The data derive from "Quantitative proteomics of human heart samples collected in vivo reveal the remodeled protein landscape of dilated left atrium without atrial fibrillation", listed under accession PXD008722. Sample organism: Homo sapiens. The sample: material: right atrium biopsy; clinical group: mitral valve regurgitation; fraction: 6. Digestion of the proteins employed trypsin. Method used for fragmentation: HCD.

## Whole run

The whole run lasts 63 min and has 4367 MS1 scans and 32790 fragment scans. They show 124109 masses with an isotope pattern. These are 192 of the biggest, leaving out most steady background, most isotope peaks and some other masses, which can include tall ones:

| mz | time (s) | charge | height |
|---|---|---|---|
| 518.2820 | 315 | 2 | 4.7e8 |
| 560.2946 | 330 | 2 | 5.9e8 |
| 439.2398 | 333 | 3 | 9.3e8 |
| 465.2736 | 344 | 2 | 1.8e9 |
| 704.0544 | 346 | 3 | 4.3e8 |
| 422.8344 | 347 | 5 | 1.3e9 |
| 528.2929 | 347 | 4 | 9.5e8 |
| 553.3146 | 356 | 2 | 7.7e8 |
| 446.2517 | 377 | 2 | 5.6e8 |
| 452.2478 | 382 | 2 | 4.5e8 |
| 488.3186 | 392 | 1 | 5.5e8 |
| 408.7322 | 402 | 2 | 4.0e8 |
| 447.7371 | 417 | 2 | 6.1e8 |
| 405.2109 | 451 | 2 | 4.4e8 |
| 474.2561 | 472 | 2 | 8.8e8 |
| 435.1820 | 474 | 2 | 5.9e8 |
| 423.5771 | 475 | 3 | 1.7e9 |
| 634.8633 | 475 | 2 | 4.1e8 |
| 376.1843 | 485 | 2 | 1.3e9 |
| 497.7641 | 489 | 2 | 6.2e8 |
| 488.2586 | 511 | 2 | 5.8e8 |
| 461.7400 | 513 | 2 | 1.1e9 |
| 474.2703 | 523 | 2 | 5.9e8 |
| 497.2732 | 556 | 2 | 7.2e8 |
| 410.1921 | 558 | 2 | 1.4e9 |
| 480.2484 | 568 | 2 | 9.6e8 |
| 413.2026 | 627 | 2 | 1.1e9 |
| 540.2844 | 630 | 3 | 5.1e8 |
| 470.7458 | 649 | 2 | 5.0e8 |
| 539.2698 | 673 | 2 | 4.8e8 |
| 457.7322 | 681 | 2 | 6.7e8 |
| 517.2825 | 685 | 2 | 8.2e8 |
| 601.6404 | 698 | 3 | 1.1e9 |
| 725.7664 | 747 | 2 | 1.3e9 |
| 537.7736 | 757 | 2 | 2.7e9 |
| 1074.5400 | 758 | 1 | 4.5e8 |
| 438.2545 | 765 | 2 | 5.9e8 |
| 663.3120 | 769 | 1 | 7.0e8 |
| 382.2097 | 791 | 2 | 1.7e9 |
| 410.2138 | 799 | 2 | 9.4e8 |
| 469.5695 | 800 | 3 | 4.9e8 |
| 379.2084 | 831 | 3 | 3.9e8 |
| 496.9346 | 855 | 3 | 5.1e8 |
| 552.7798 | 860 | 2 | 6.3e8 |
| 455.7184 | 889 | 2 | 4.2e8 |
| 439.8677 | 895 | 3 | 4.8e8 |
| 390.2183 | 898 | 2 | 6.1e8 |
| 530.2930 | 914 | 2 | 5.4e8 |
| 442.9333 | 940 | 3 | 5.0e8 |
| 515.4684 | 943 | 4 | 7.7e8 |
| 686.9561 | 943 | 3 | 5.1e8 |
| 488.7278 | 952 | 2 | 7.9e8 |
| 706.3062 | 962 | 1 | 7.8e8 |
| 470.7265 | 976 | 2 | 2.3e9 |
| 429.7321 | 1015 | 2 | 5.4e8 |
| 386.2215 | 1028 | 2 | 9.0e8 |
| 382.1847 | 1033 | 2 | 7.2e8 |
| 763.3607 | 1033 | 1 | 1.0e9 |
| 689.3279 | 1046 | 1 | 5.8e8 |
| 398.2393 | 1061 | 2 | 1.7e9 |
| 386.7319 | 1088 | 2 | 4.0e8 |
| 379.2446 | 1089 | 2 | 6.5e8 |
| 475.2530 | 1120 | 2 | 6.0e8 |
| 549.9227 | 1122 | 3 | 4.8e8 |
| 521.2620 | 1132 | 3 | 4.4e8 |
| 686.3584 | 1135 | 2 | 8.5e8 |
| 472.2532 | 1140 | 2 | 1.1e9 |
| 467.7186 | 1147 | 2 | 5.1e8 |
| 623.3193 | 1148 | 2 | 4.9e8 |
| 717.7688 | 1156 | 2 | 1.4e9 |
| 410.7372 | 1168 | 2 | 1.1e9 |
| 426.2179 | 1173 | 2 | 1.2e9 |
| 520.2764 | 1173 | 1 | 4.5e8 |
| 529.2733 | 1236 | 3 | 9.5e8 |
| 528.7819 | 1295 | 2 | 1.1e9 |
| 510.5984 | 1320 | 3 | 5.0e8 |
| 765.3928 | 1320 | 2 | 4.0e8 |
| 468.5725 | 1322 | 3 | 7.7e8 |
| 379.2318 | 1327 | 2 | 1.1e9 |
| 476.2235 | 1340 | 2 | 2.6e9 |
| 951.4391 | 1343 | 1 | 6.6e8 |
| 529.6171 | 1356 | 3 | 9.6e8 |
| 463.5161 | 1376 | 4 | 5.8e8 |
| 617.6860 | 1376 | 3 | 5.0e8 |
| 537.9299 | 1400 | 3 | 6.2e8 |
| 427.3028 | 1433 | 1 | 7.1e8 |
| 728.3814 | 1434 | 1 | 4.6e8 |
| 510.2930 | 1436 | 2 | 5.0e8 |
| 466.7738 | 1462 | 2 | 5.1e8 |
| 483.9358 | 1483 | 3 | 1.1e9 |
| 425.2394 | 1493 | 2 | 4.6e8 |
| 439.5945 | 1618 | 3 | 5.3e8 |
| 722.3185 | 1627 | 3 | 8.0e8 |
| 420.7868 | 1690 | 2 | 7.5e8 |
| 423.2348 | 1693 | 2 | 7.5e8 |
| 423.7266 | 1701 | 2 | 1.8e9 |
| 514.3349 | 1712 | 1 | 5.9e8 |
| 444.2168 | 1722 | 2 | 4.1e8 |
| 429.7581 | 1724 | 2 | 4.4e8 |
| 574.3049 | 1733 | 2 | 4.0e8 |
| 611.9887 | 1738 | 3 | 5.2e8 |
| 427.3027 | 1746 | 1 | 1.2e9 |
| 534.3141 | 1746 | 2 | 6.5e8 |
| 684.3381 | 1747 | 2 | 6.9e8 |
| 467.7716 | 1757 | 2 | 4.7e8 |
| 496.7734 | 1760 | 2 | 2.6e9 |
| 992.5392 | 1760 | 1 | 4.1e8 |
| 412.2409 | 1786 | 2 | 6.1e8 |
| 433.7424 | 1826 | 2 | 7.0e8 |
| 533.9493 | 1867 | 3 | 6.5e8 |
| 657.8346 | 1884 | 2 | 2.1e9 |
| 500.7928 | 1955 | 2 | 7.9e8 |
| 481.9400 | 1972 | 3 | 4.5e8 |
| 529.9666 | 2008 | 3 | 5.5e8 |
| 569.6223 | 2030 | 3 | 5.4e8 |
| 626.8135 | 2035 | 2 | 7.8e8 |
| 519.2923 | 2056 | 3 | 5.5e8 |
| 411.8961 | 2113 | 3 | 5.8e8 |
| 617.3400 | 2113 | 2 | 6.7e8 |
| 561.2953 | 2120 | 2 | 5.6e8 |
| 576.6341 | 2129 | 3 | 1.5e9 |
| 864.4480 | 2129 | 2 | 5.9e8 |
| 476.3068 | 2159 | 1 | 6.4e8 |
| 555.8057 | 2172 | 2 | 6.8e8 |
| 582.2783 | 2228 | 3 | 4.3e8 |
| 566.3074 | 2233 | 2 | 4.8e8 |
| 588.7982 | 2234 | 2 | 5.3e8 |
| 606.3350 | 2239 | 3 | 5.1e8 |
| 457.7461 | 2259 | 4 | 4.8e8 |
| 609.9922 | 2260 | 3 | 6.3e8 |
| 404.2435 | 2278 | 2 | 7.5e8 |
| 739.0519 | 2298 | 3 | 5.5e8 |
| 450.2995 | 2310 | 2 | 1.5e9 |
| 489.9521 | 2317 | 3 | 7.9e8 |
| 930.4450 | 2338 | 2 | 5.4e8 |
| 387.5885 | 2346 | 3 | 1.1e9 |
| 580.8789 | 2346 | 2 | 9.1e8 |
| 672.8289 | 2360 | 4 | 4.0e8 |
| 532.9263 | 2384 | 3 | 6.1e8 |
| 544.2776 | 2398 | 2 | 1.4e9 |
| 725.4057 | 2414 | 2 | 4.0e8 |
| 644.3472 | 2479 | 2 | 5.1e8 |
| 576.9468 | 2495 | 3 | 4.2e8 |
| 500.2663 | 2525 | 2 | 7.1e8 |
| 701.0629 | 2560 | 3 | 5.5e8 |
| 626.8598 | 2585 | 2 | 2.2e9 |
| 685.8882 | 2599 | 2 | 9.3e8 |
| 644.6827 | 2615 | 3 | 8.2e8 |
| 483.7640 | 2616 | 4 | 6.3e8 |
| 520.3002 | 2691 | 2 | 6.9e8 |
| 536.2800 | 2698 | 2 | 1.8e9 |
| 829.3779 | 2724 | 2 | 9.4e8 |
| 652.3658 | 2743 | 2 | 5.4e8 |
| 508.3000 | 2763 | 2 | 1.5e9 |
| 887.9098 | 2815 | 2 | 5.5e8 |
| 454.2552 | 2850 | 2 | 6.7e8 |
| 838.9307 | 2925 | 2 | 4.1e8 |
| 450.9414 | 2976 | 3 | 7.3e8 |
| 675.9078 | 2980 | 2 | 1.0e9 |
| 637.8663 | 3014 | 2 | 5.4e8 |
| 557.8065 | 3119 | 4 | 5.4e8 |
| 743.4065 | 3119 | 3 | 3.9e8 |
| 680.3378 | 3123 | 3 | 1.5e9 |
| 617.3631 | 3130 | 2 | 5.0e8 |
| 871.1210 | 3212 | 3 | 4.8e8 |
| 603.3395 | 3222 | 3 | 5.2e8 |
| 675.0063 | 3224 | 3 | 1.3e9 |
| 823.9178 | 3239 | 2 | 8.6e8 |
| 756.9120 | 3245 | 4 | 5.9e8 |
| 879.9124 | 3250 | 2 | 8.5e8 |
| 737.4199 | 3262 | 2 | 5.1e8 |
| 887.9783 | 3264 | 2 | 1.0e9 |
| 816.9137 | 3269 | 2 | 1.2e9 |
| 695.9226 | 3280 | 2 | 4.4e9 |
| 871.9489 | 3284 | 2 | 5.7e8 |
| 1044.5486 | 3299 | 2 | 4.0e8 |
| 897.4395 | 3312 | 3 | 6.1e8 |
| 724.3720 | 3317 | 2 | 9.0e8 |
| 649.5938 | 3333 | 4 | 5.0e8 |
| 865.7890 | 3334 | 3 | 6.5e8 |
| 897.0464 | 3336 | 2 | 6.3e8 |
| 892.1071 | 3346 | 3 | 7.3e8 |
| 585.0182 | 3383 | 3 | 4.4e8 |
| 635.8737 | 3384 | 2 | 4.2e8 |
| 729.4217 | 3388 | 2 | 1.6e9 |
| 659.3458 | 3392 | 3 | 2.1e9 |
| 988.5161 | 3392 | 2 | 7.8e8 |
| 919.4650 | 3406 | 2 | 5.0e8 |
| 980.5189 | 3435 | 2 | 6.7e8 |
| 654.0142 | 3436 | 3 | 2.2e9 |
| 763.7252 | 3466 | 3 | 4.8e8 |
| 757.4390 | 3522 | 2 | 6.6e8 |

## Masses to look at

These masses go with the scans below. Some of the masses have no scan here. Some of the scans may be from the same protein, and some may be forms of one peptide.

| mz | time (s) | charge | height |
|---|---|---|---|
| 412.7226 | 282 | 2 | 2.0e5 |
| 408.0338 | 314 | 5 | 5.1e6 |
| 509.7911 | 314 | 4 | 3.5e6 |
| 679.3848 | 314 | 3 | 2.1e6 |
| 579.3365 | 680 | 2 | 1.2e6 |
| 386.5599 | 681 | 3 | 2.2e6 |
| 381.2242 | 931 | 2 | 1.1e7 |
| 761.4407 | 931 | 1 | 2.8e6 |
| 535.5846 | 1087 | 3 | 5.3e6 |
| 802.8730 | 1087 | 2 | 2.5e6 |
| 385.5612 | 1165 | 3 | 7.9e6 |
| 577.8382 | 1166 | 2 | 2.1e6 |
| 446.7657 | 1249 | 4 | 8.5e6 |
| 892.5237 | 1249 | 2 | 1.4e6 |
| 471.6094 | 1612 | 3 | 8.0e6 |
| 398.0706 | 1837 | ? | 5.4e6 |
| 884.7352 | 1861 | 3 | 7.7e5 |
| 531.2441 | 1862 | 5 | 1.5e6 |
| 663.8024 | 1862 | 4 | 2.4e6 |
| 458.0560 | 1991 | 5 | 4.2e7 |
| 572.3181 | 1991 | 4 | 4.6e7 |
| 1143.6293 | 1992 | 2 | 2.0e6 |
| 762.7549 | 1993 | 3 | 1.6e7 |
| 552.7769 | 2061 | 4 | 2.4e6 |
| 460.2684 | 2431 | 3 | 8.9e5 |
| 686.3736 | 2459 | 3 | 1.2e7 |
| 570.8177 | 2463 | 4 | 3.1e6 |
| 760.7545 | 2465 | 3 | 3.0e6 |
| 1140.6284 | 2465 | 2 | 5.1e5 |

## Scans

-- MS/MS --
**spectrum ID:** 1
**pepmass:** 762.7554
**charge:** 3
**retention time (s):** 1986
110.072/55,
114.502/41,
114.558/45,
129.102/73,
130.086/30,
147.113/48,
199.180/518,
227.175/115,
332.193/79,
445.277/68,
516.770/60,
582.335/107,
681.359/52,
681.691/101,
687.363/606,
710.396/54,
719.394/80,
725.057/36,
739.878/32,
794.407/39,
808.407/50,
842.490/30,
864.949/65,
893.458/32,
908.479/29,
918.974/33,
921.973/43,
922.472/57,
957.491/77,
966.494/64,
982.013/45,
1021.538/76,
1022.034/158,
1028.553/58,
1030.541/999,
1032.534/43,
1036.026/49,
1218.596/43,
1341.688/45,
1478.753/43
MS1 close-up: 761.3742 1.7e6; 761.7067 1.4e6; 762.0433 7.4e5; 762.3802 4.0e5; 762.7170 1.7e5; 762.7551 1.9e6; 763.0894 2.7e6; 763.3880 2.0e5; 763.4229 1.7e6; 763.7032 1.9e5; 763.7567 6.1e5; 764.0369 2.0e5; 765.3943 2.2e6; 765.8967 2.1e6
Rank 1: IIPFNRLTIGEGQQHHLGGAK
Assignment confidence: 99%
Peak annotations:
* 110.072 = imm. H
* 129.102 = y1-H2O
* 130.086 = y1-NH3
* 147.113 = y1
* 199.180 = a2
* 227.175 = b2
* 332.193 = y4
* 445.277 = y5
* 516.770 = y10++
* 582.335 = y6
* 687.363 = y19+++
* 719.394 = y7
* 725.057 = y20+++
* 908.479 = y17++
* 982.013 = y18++
* 1021.538 = y19-H2O++
* 1022.034 = y19-NH3++
* 1030.541 = y19++
* 1032.534 = y10
* 1218.596 = y12

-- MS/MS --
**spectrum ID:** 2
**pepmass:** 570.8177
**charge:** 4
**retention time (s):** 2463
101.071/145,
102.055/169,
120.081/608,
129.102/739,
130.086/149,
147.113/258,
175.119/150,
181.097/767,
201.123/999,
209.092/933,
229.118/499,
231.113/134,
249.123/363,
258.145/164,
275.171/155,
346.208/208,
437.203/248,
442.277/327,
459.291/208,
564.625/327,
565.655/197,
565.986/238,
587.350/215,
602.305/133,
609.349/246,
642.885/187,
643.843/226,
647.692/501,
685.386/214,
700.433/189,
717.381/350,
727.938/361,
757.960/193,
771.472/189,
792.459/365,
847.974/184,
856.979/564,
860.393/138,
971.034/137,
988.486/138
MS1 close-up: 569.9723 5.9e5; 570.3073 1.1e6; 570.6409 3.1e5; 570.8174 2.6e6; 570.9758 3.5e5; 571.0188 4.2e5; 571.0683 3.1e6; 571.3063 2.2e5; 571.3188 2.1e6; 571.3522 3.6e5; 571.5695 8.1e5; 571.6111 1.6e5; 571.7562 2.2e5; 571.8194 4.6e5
Rank 1: EPIDIEEGIKKEQALQLAQK
Assignment confidence: 99%
Peak annotations:
* 101.071 = imm. Q
* 102.055 = a1
* 129.102 = y1-H2O
* 130.086 = y1-NH3
* 147.113 = y1
* 201.123 = int ID-CO
* 209.092 = b2-H2O
* 229.118 = int ID
* 258.145 = y2-NH3
* 275.171 = y2
* 346.208 = y3
* 437.203 = b4-H2O
* 459.291 = y4
* 587.350 = y5
* 609.349 = y16+++
* 642.885 = y11++
* 647.692 = y17+++
* 685.386 = y18+++
* 700.433 = y6
* 727.938 = y13++
* 771.472 = y7
* 792.459 = y14++
* 847.974 = y15-H2O++
* 856.979 = y15++
* 971.034 = y17++

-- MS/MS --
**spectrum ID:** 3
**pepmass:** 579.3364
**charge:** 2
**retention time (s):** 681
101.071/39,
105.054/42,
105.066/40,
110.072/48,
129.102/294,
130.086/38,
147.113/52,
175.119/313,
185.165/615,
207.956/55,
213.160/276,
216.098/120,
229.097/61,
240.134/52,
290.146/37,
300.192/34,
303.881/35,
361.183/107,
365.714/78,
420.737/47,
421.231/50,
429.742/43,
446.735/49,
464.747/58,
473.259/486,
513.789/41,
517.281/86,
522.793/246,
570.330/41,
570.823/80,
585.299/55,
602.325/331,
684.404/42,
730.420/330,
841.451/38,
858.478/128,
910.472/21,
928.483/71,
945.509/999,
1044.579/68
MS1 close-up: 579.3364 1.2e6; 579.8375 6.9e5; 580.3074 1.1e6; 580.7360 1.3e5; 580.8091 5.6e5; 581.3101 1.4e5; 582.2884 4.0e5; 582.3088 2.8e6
Rank 1: IVSQKQIADR
Assignment confidence: 99%
Peak annotations:
* 101.071 = imm. Q
* 175.119 = y1
* 185.165 = a2
* 213.160 = b2
* 216.098 = int SQ
* 290.146 = y2
* 300.192 = b3
* 361.183 = y3
* 365.714 = y6++
* 420.737 = y7-H2O++
* 421.231 = y7-NH3++
* 429.742 = y7++
* 464.747 = y8-NH3++
* 473.259 = y8++
* 513.789 = y9-H2O++
* 522.793 = y9++
* 570.330 = prec-H2O++
* 570.823 = prec-NH3++
* 585.299 = y5-NH3
* 602.325 = y5
* 684.404 = b6
* 730.420 = y6
* 841.451 = y7-NH3
* 858.478 = y7
* 928.483 = y8-NH3
* 945.509 = y8
* 1044.579 = y9

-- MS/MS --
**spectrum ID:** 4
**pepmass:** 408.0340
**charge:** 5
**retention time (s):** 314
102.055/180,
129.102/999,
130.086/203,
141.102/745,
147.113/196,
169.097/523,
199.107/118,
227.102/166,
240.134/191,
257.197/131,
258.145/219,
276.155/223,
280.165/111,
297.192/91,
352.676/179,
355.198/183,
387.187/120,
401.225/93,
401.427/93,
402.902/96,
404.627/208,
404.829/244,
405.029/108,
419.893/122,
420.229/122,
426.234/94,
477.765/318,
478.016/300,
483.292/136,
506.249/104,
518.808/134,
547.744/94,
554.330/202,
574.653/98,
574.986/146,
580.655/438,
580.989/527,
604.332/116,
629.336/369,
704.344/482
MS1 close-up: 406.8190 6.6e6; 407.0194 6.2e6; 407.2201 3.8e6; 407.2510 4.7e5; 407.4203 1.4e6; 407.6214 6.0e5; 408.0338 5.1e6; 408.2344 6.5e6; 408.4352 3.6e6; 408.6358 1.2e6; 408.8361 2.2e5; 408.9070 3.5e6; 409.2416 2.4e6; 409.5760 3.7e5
Rank 1: KPAPEKKPAEKKPTTEEK
Assignment confidence: 90%
Peak annotations:
* 102.055 = imm. E
* 129.102 = y1-H2O
* 130.086 = y1-NH3
* 147.113 = y1
* 258.145 = y2-H2O
* 276.155 = y2
* 280.165 = b3-NH3
* 297.192 = b3
* 352.676 = y6++
* 355.198 = int PEK
* 387.187 = y3-H2O
* 404.627 = prec-NH3^5
* 404.829 = prec-NH3^5 iso1
* 405.029 = prec-NH3^5 iso2
* 419.893 = y11+++
* 420.229 = y11+++ iso1
* 426.234 = int APEK
* 483.292 = int PEKK
* 506.249 = y4
* 554.330 = int PAEKK
* 580.655 = y15+++
* 580.989 = y15+++ iso1
* 604.332 = y16+++
* 629.336 = y11++
* 704.344 = y6

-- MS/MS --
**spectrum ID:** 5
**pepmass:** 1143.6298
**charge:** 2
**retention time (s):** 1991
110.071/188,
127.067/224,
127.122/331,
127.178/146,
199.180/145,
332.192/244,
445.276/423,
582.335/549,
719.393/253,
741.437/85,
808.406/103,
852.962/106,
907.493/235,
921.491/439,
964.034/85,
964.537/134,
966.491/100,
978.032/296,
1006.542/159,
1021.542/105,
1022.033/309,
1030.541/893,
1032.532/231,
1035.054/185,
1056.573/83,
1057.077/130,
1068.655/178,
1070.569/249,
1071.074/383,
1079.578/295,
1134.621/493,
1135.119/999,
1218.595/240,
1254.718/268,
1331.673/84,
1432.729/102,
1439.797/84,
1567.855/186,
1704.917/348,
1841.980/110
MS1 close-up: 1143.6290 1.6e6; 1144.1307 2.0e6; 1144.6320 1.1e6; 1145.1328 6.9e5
Same neutral mass as scan 1, at another charge and at about the same time. Recurring here: scan 1's y4, y5, y6, y7, y10, y12 and y19++.
Rank 1: IIPFNRLTIGEGQQHHLGGAK
Assignment confidence: 99%
Peak annotations:
* 110.071 = imm. H
* 199.180 = a2
* 332.192 = y4
* 445.276 = y5
* 582.335 = y6
* 719.393 = y7
* 741.437 = b6
* 852.962 = b15++
* 921.491 = b16++
* 978.032 = b17++
* 1006.542 = b18++
* 1021.542 = y19-H2O++
* 1022.033 = y19-NH3++
* 1030.541 = y19++
* 1032.532 = y10
* 1035.054 = b19++
* 1068.655 = b9
* 1070.569 = b20++
* 1071.074 = b20++ iso1
* 1134.621 = prec-H2O++
* 1135.119 = prec-NH3++
* 1218.595 = y12
* 1254.718 = b11
* 1331.673 = y13
* 1432.729 = y14
* 1439.797 = b13
* 1567.855 = b14
* 1704.917 = b15
* 1841.980 = b16

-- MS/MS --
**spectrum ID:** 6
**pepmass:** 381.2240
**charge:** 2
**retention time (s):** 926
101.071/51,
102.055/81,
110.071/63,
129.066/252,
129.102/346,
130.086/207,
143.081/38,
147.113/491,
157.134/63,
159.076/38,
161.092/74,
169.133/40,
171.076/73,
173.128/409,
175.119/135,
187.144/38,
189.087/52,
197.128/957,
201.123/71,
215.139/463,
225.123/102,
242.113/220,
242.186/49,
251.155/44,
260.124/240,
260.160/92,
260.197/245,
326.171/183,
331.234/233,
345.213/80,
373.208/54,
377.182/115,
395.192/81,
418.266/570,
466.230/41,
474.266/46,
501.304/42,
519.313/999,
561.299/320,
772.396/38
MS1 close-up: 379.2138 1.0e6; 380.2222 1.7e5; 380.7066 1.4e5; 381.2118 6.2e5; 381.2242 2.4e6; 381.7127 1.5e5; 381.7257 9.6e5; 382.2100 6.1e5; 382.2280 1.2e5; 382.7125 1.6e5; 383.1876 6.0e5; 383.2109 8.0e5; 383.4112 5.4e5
Rank 1: EITSAIK
Assignment confidence: 99%
Peak annotations:
* 102.055 = a1
* 129.102 = y1-H2O
* 130.086 = y1-NH3
* 147.113 = y1
* 159.076 = int SA
* 161.092 = int TS-CO
* 171.076 = int TS-H2O
* 189.087 = int TS
* 201.123 = y4-NH3++
* 215.139 = a2
* 225.123 = b2-H2O
* 242.113 = int TSA-H2O
* 242.186 = y2-H2O
* 251.155 = y5-H2O++
* 260.124 = int TSA
* 260.160 = y5++
* 260.197 = y2
* 326.171 = b3-H2O
* 331.234 = y3
* 373.208 = int ITSA
* 418.266 = y4
* 501.304 = y5-H2O
* 519.313 = y5

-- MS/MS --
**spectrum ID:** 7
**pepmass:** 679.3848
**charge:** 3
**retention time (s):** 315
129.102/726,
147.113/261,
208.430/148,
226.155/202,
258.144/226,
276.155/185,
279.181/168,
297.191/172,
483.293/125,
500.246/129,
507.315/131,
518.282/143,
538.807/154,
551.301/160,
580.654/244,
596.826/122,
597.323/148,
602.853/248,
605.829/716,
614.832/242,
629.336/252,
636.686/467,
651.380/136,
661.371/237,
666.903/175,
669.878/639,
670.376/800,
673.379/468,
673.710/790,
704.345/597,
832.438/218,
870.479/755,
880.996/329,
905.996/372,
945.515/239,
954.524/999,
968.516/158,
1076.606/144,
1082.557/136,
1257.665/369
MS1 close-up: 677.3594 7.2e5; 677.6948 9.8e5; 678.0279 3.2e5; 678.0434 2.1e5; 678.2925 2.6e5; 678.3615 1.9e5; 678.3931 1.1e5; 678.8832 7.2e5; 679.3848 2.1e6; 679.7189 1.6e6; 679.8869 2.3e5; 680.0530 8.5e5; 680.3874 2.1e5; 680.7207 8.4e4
The same neutral mass as scan 4, in a different charge state and at about the same time. Recurring here: scan 4's b3, y1, y2, y6, y11++ and y15+++.
Rank 1: KPAPEKKPAEKKPTTEEK
Assignment confidence: 99%
Peak annotations:
* 129.102 = y1-H2O
* 147.113 = y1
* 226.155 = b2
* 258.144 = y2-H2O
* 276.155 = y2
* 279.181 = b3-H2O
* 297.191 = b3
* 483.293 = int PEKK
* 538.807 = b10++
* 580.654 = y15+++
* 602.853 = b11++
* 629.336 = y11++
* 636.686 = y17+++
* 651.380 = b6
* 666.903 = b12++
* 673.379 = prec-H2O+++
* 673.710 = prec-NH3+++
* 704.345 = y6
* 832.438 = y7
* 870.479 = y15++
* 880.996 = b16++
* 905.996 = y16++
* 945.515 = b17++
* 954.524 = y17++
* 1076.606 = b10
* 1257.665 = y11

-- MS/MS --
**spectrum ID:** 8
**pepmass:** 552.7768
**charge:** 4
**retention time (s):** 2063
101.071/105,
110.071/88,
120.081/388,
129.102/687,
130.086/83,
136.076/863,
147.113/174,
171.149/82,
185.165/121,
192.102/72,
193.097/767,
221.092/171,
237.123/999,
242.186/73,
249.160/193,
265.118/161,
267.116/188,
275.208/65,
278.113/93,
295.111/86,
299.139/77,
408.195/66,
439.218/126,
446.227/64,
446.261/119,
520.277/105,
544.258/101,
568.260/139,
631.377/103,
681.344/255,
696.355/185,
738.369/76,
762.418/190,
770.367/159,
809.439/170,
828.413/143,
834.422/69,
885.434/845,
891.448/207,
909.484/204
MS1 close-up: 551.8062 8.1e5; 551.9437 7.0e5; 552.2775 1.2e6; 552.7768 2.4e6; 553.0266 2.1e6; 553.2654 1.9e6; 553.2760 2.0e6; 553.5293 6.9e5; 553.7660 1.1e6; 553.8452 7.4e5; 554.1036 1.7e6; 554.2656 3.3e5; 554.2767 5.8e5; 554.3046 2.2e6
Rank 1: TYYLKPSNM[+15.9949]NAFMENLKK
Assignment confidence: 90%
Peak annotations:
* 120.081 = imm. F
* 129.102 = y1-H2O
* 130.086 = y1-NH3
* 136.076 = imm. Y
* 147.113 = y1
* 237.123 = a2
* 265.118 = b2
* 275.208 = y2
* 631.377 = y5
* 738.369 = y13-CH4SO++
* 762.418 = y6
* 770.367 = y13++
* 834.422 = y14++
* 909.484 = y7

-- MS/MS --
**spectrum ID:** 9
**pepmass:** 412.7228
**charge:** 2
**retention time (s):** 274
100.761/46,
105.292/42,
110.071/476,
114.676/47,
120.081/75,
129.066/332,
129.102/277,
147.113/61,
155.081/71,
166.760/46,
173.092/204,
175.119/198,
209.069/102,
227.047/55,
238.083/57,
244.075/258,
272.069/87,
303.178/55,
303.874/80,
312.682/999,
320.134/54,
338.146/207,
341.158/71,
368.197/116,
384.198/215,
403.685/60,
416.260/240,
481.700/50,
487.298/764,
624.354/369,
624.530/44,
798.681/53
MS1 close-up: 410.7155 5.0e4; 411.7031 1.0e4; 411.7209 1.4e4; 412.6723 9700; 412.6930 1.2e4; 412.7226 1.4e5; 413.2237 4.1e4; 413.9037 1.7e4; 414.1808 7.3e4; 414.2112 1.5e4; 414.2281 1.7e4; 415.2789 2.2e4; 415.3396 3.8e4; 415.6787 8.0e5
Rank 1: AEHALQR
Assignment confidence: 99%
Peak annotations:
* 110.071 = imm. H
* 173.092 = a2
* 175.119 = y1
* 303.178 = y2
* 312.682 = y5++
* 320.134 = b3-H2O
* 338.146 = b3
* 368.197 = y6-H2O++
* 416.260 = y3
* 487.298 = y4
* 624.354 = y5

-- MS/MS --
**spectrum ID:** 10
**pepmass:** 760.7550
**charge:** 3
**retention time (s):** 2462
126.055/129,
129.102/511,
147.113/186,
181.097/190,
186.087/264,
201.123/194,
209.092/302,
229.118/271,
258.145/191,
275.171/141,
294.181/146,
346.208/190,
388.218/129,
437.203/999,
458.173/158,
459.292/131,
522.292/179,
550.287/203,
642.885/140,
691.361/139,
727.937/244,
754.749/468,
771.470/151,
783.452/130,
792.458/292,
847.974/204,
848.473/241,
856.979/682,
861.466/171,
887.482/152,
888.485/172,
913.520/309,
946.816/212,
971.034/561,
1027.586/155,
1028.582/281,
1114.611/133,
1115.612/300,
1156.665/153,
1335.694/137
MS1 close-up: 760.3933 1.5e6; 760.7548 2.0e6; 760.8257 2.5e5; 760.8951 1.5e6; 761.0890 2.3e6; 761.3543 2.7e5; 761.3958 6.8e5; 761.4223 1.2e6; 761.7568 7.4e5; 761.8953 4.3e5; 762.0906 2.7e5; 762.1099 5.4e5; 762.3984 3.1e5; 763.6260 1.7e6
The same neutral mass as scan 2, at another charge and at about the same time. Recurring here: scan 2's y3, y4, y7, y11++, y13++, y14++, y15++ and y17++.
Rank 1: EPIDIEEGIKKEQALQLAQK
Assignment confidence: 99%
Peak annotations:
* 129.102 = y1-H2O
* 147.113 = y1
* 201.123 = int ID-CO
* 209.092 = b2-H2O
* 229.118 = int ID
* 258.145 = y2-NH3
* 275.171 = y2
* 294.181 = y5++
* 346.208 = y3
* 437.203 = b4-H2O
* 459.292 = y4
* 550.287 = b5-H2O
* 642.885 = y11++
* 691.361 = b12++
* 727.937 = y13++
* 754.749 = prec-H2O+++
* 771.470 = y7
* 783.452 = y14-H2O++
* 792.458 = y14++
* 847.974 = y15-H2O++
* 848.473 = y15-NH3++
* 856.979 = y15++
* 913.520 = y16++
* 971.034 = y17++
* 1027.586 = y18++
* 1156.665 = y10

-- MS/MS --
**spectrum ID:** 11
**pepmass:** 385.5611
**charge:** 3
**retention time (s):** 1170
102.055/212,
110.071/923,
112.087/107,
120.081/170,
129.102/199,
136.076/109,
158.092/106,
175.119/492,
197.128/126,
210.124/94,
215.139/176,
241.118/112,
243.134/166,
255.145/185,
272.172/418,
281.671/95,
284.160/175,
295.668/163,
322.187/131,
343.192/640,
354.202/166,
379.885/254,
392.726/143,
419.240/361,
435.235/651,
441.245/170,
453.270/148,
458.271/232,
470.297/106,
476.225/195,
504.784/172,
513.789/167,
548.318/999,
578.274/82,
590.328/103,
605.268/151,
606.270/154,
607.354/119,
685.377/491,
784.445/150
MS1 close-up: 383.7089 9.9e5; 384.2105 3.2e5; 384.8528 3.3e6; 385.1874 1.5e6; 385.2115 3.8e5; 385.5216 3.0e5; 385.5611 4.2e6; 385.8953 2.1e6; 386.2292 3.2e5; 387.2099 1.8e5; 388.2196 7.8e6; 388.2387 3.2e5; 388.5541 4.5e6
Rank 1: KELVHLYPR
Assignment confidence: 99%
Peak annotations:
* 102.055 = imm. E
* 110.071 = imm. H
* 112.087 = imm. R-NH3
* 136.076 = imm. Y
* 158.092 = y1-NH3
* 175.119 = y1
* 215.139 = int EL-CO
* 241.118 = b2-NH3
* 243.134 = int EL
* 255.145 = y2-NH3
* 272.172 = y2
* 295.668 = b5-NH3++
* 343.192 = y5++
* 354.202 = b3-NH3
* 379.885 = prec-NH3+++
* 392.726 = y6++
* 435.235 = y3
* 453.270 = b4-NH3
* 470.297 = b4
* 504.784 = y8-H2O++
* 513.789 = y8++
* 548.318 = y4
* 590.328 = b5-NH3
* 607.354 = b5
* 685.377 = y5
* 784.445 = y6

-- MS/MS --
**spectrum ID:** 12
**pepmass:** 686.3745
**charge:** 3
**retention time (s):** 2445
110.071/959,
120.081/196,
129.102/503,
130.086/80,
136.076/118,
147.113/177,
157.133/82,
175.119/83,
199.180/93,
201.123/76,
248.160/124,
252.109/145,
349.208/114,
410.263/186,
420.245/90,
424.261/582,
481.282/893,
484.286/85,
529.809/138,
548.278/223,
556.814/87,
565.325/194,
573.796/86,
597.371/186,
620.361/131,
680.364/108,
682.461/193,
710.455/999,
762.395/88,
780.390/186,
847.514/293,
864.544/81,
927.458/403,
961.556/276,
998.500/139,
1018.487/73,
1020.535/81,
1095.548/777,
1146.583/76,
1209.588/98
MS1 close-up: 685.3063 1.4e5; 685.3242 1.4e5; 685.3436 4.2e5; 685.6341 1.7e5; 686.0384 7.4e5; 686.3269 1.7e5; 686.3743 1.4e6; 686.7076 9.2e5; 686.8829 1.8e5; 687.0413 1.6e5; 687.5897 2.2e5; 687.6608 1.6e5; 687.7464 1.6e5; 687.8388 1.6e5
Rank 1: no reliable match

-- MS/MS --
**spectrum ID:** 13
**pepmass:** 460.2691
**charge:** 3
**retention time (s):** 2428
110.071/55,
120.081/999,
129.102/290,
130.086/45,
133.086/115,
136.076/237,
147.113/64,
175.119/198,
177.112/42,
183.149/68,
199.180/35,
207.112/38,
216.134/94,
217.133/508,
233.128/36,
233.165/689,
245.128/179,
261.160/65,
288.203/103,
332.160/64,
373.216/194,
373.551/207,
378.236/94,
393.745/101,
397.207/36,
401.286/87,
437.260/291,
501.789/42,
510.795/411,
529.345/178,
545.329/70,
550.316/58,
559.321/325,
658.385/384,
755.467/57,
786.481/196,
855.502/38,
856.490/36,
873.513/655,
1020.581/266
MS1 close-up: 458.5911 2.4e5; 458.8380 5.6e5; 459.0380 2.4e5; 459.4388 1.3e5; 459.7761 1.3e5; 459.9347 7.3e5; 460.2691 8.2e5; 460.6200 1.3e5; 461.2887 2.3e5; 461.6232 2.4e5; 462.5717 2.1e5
Rank 1: FIPFSKEQLLR at M+1
Assignment confidence: 99%
Peak annotations:
* 120.081 = imm. F
* 175.119 = y1
* 216.134 = int SK
* 217.133 = int PF-CO
* 233.165 = a2
* 245.128 = int PF
* 261.160 = b2
* 288.203 = y2
* 332.160 = int PFS
* 373.216 = y9+++
* 373.551 = y9+++ iso1
* 393.745 = y6++
* 401.286 = y3
* 437.260 = y7++
* 501.789 = y8-H2O++
* 510.795 = y8++
* 529.345 = y4
* 550.316 = y9-H2O++
* 559.321 = y9++
* 658.385 = y5
* 786.481 = y6
* 855.502 = y7-H2O
* 856.490 = y7-NH3
* 873.513 = y7
* 1020.581 = y8

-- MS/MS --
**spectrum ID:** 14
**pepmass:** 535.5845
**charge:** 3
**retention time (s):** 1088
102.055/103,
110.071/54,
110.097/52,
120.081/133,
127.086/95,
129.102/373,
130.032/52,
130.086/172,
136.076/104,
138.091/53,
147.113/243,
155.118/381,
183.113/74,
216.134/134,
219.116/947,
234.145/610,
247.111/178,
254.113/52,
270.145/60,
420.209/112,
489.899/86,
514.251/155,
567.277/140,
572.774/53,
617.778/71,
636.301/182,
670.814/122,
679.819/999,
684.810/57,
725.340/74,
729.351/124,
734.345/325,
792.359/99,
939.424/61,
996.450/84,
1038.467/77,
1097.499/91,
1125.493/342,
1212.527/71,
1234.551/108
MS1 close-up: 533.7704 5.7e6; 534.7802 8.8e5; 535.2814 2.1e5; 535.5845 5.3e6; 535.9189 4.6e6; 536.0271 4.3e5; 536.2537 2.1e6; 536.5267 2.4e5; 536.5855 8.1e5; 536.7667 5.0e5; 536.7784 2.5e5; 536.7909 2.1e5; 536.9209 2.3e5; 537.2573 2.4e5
Rank 1: M[+15.9949]VSGAYRQEFGESK
Assignment confidence: 99%
Peak annotations:
* 102.055 = imm. E
* 120.081 = imm. F
* 129.102 = y1-H2O
* 130.086 = y1-NH3
* 136.076 = imm. Y
* 147.113 = y1
* 183.113 = b2-CH4SO
* 216.134 = y2-H2O
* 219.116 = a2
* 234.145 = y2
* 247.111 = b2
* 270.145 = b3-CH4SO
* 420.209 = y4
* 514.251 = prec-CH4SO+++
* 567.277 = y5
* 636.301 = y11++
* 670.814 = y12-H2O++
* 679.819 = y12++
* 729.351 = y13++
* 1038.467 = b9

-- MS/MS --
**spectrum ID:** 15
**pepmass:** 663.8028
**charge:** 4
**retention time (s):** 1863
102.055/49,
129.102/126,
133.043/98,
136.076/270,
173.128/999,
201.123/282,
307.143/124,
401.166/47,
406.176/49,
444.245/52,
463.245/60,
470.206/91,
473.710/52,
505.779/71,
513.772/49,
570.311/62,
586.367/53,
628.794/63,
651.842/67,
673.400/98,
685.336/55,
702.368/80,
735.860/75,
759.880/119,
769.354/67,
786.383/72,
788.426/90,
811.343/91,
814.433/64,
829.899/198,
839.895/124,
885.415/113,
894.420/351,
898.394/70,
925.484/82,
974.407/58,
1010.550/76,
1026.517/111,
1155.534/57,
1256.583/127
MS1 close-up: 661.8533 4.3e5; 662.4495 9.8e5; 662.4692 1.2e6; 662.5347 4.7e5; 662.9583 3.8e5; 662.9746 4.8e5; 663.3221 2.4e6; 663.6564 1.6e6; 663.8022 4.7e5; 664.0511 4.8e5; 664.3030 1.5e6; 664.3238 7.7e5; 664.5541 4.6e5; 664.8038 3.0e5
Rank 1: PKFYC[+57.0215]DYC[+57.0215]DTYLTHDSPSVRK
Assignment confidence: 99%
Peak annotations:
* 129.102 = y1-H2O
* 133.043 = imm. C(cam)
* 136.076 = imm. Y
* 406.176 = b6++
* 463.245 = y8++
* 513.772 = y9++
* 570.311 = y10++
* 586.367 = y5
* 651.842 = y11++
* 673.400 = y6
* 702.368 = y12++
* 759.880 = y13++
* 788.426 = y7
* 811.343 = b6
* 839.895 = y14++
* 925.484 = y8
* 974.407 = b7

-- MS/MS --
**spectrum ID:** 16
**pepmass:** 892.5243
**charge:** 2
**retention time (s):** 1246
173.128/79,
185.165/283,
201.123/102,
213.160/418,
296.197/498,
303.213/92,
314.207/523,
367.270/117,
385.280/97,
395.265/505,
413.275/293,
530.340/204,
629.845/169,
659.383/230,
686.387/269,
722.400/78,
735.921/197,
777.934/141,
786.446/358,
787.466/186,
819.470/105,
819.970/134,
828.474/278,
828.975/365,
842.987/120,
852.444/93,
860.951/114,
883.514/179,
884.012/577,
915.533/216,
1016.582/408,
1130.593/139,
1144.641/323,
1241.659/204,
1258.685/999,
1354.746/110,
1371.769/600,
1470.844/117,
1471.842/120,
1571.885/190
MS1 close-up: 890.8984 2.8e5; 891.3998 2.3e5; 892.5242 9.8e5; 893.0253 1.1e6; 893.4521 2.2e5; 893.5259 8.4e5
Rank 1: VLTVINQTQKENLRK
Assignment confidence: 99%
Peak annotations:
* 173.128 = int TV-CO
* 185.165 = a2
* 201.123 = int TV
* 213.160 = b2
* 296.197 = b3-H2O
* 303.213 = y2
* 314.207 = b3
* 385.280 = a4
* 395.265 = b4-H2O
* 413.275 = b4
* 530.340 = y4
* 629.845 = y10++
* 659.383 = y5
* 686.387 = y11++
* 735.921 = y12++
* 777.934 = y13-NH3++
* 786.446 = y13++
* 819.470 = b14++
* 819.970 = b14++ iso1
* 842.987 = y14++
* 883.514 = prec-H2O++
* 884.012 = prec-NH3++
* 915.533 = y7
* 1016.582 = y8
* 1144.641 = y9
* 1241.659 = y10-NH3
* 1258.685 = y10
* 1354.746 = y11-NH3
* 1371.769 = y11
* 1470.844 = y12
* 1471.842 = y12 iso1
* 1571.885 = y13

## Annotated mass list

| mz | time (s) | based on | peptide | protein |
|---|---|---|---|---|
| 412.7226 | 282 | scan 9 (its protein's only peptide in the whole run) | AEHALQR | EXTL2 (rests on one peptide) |
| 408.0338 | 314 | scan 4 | KPAPEKKPAEKKPTTEEK | RPL4 |
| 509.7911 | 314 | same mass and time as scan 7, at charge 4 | KPAPEKKPAEKKPTTEEK | RPL4 |
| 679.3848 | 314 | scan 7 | KPAPEKKPAEKKPTTEEK | RPL4 |
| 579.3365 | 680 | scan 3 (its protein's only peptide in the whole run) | IVSQKQIADR | RAB11B (rests on one peptide) |
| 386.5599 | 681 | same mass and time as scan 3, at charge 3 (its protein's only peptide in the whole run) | IVSQKQIADR | RAB11B (rests on one peptide) |
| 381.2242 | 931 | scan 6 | EITSAIK | MMUT |
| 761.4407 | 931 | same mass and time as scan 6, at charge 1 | EITSAIK | MMUT |
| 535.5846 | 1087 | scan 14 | M[+15.9949]VSGAYRQEFGESK | MMUT |
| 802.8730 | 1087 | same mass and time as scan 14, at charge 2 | M[+15.9949]VSGAYRQEFGESK | MMUT |
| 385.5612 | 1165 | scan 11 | KELVHLYPR | SARS2 |
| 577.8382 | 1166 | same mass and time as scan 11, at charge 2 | KELVHLYPR | SARS2 |
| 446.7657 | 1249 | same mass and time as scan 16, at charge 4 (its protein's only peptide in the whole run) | VLTVINQTQKENLRK | RPL35 (rests on one peptide) |
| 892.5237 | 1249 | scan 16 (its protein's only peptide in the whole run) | VLTVINQTQKENLRK | RPL35 (rests on one peptide) |
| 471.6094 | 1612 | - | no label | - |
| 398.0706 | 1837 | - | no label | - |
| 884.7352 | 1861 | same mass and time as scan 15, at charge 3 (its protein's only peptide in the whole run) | PKFYC[+57.0215]DYC[+57.0215]DTYLTHDSPSVRK | SNRPC (rests on one peptide) |
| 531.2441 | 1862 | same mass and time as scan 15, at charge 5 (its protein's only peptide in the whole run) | PKFYC[+57.0215]DYC[+57.0215]DTYLTHDSPSVRK | SNRPC (rests on one peptide) |
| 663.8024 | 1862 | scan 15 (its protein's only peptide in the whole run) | PKFYC[+57.0215]DYC[+57.0215]DTYLTHDSPSVRK | SNRPC (rests on one peptide) |
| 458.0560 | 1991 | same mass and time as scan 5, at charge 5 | IIPFNRLTIGEGQQHHLGGAK | FGG |
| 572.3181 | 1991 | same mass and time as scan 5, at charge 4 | IIPFNRLTIGEGQQHHLGGAK | FGG |
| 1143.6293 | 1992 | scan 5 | IIPFNRLTIGEGQQHHLGGAK | FGG |
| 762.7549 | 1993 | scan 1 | IIPFNRLTIGEGQQHHLGGAK | FGG |
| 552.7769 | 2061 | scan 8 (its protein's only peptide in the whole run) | TYYLKPSNM[+15.9949]NAFMENLKK | NIPSNAP3B (rests on one peptide) |
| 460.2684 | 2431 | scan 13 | FIPFSKEQLLR at M+1 | TMEM143 |
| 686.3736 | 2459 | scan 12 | no label | - |
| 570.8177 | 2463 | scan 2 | EPIDIEEGIKKEQALQLAQK | SUCLA2 |
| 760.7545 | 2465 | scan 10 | EPIDIEEGIKKEQALQLAQK | SUCLA2 |
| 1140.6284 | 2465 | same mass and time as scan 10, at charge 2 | EPIDIEEGIKKEQALQLAQK | SUCLA2 |

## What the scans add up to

- Scans 6 and 14: 2 peptides of Methylmalonyl-CoA mutase, mitochondrial (MMUT, P22033). These scans cover residues 582-602 of its 750 residues.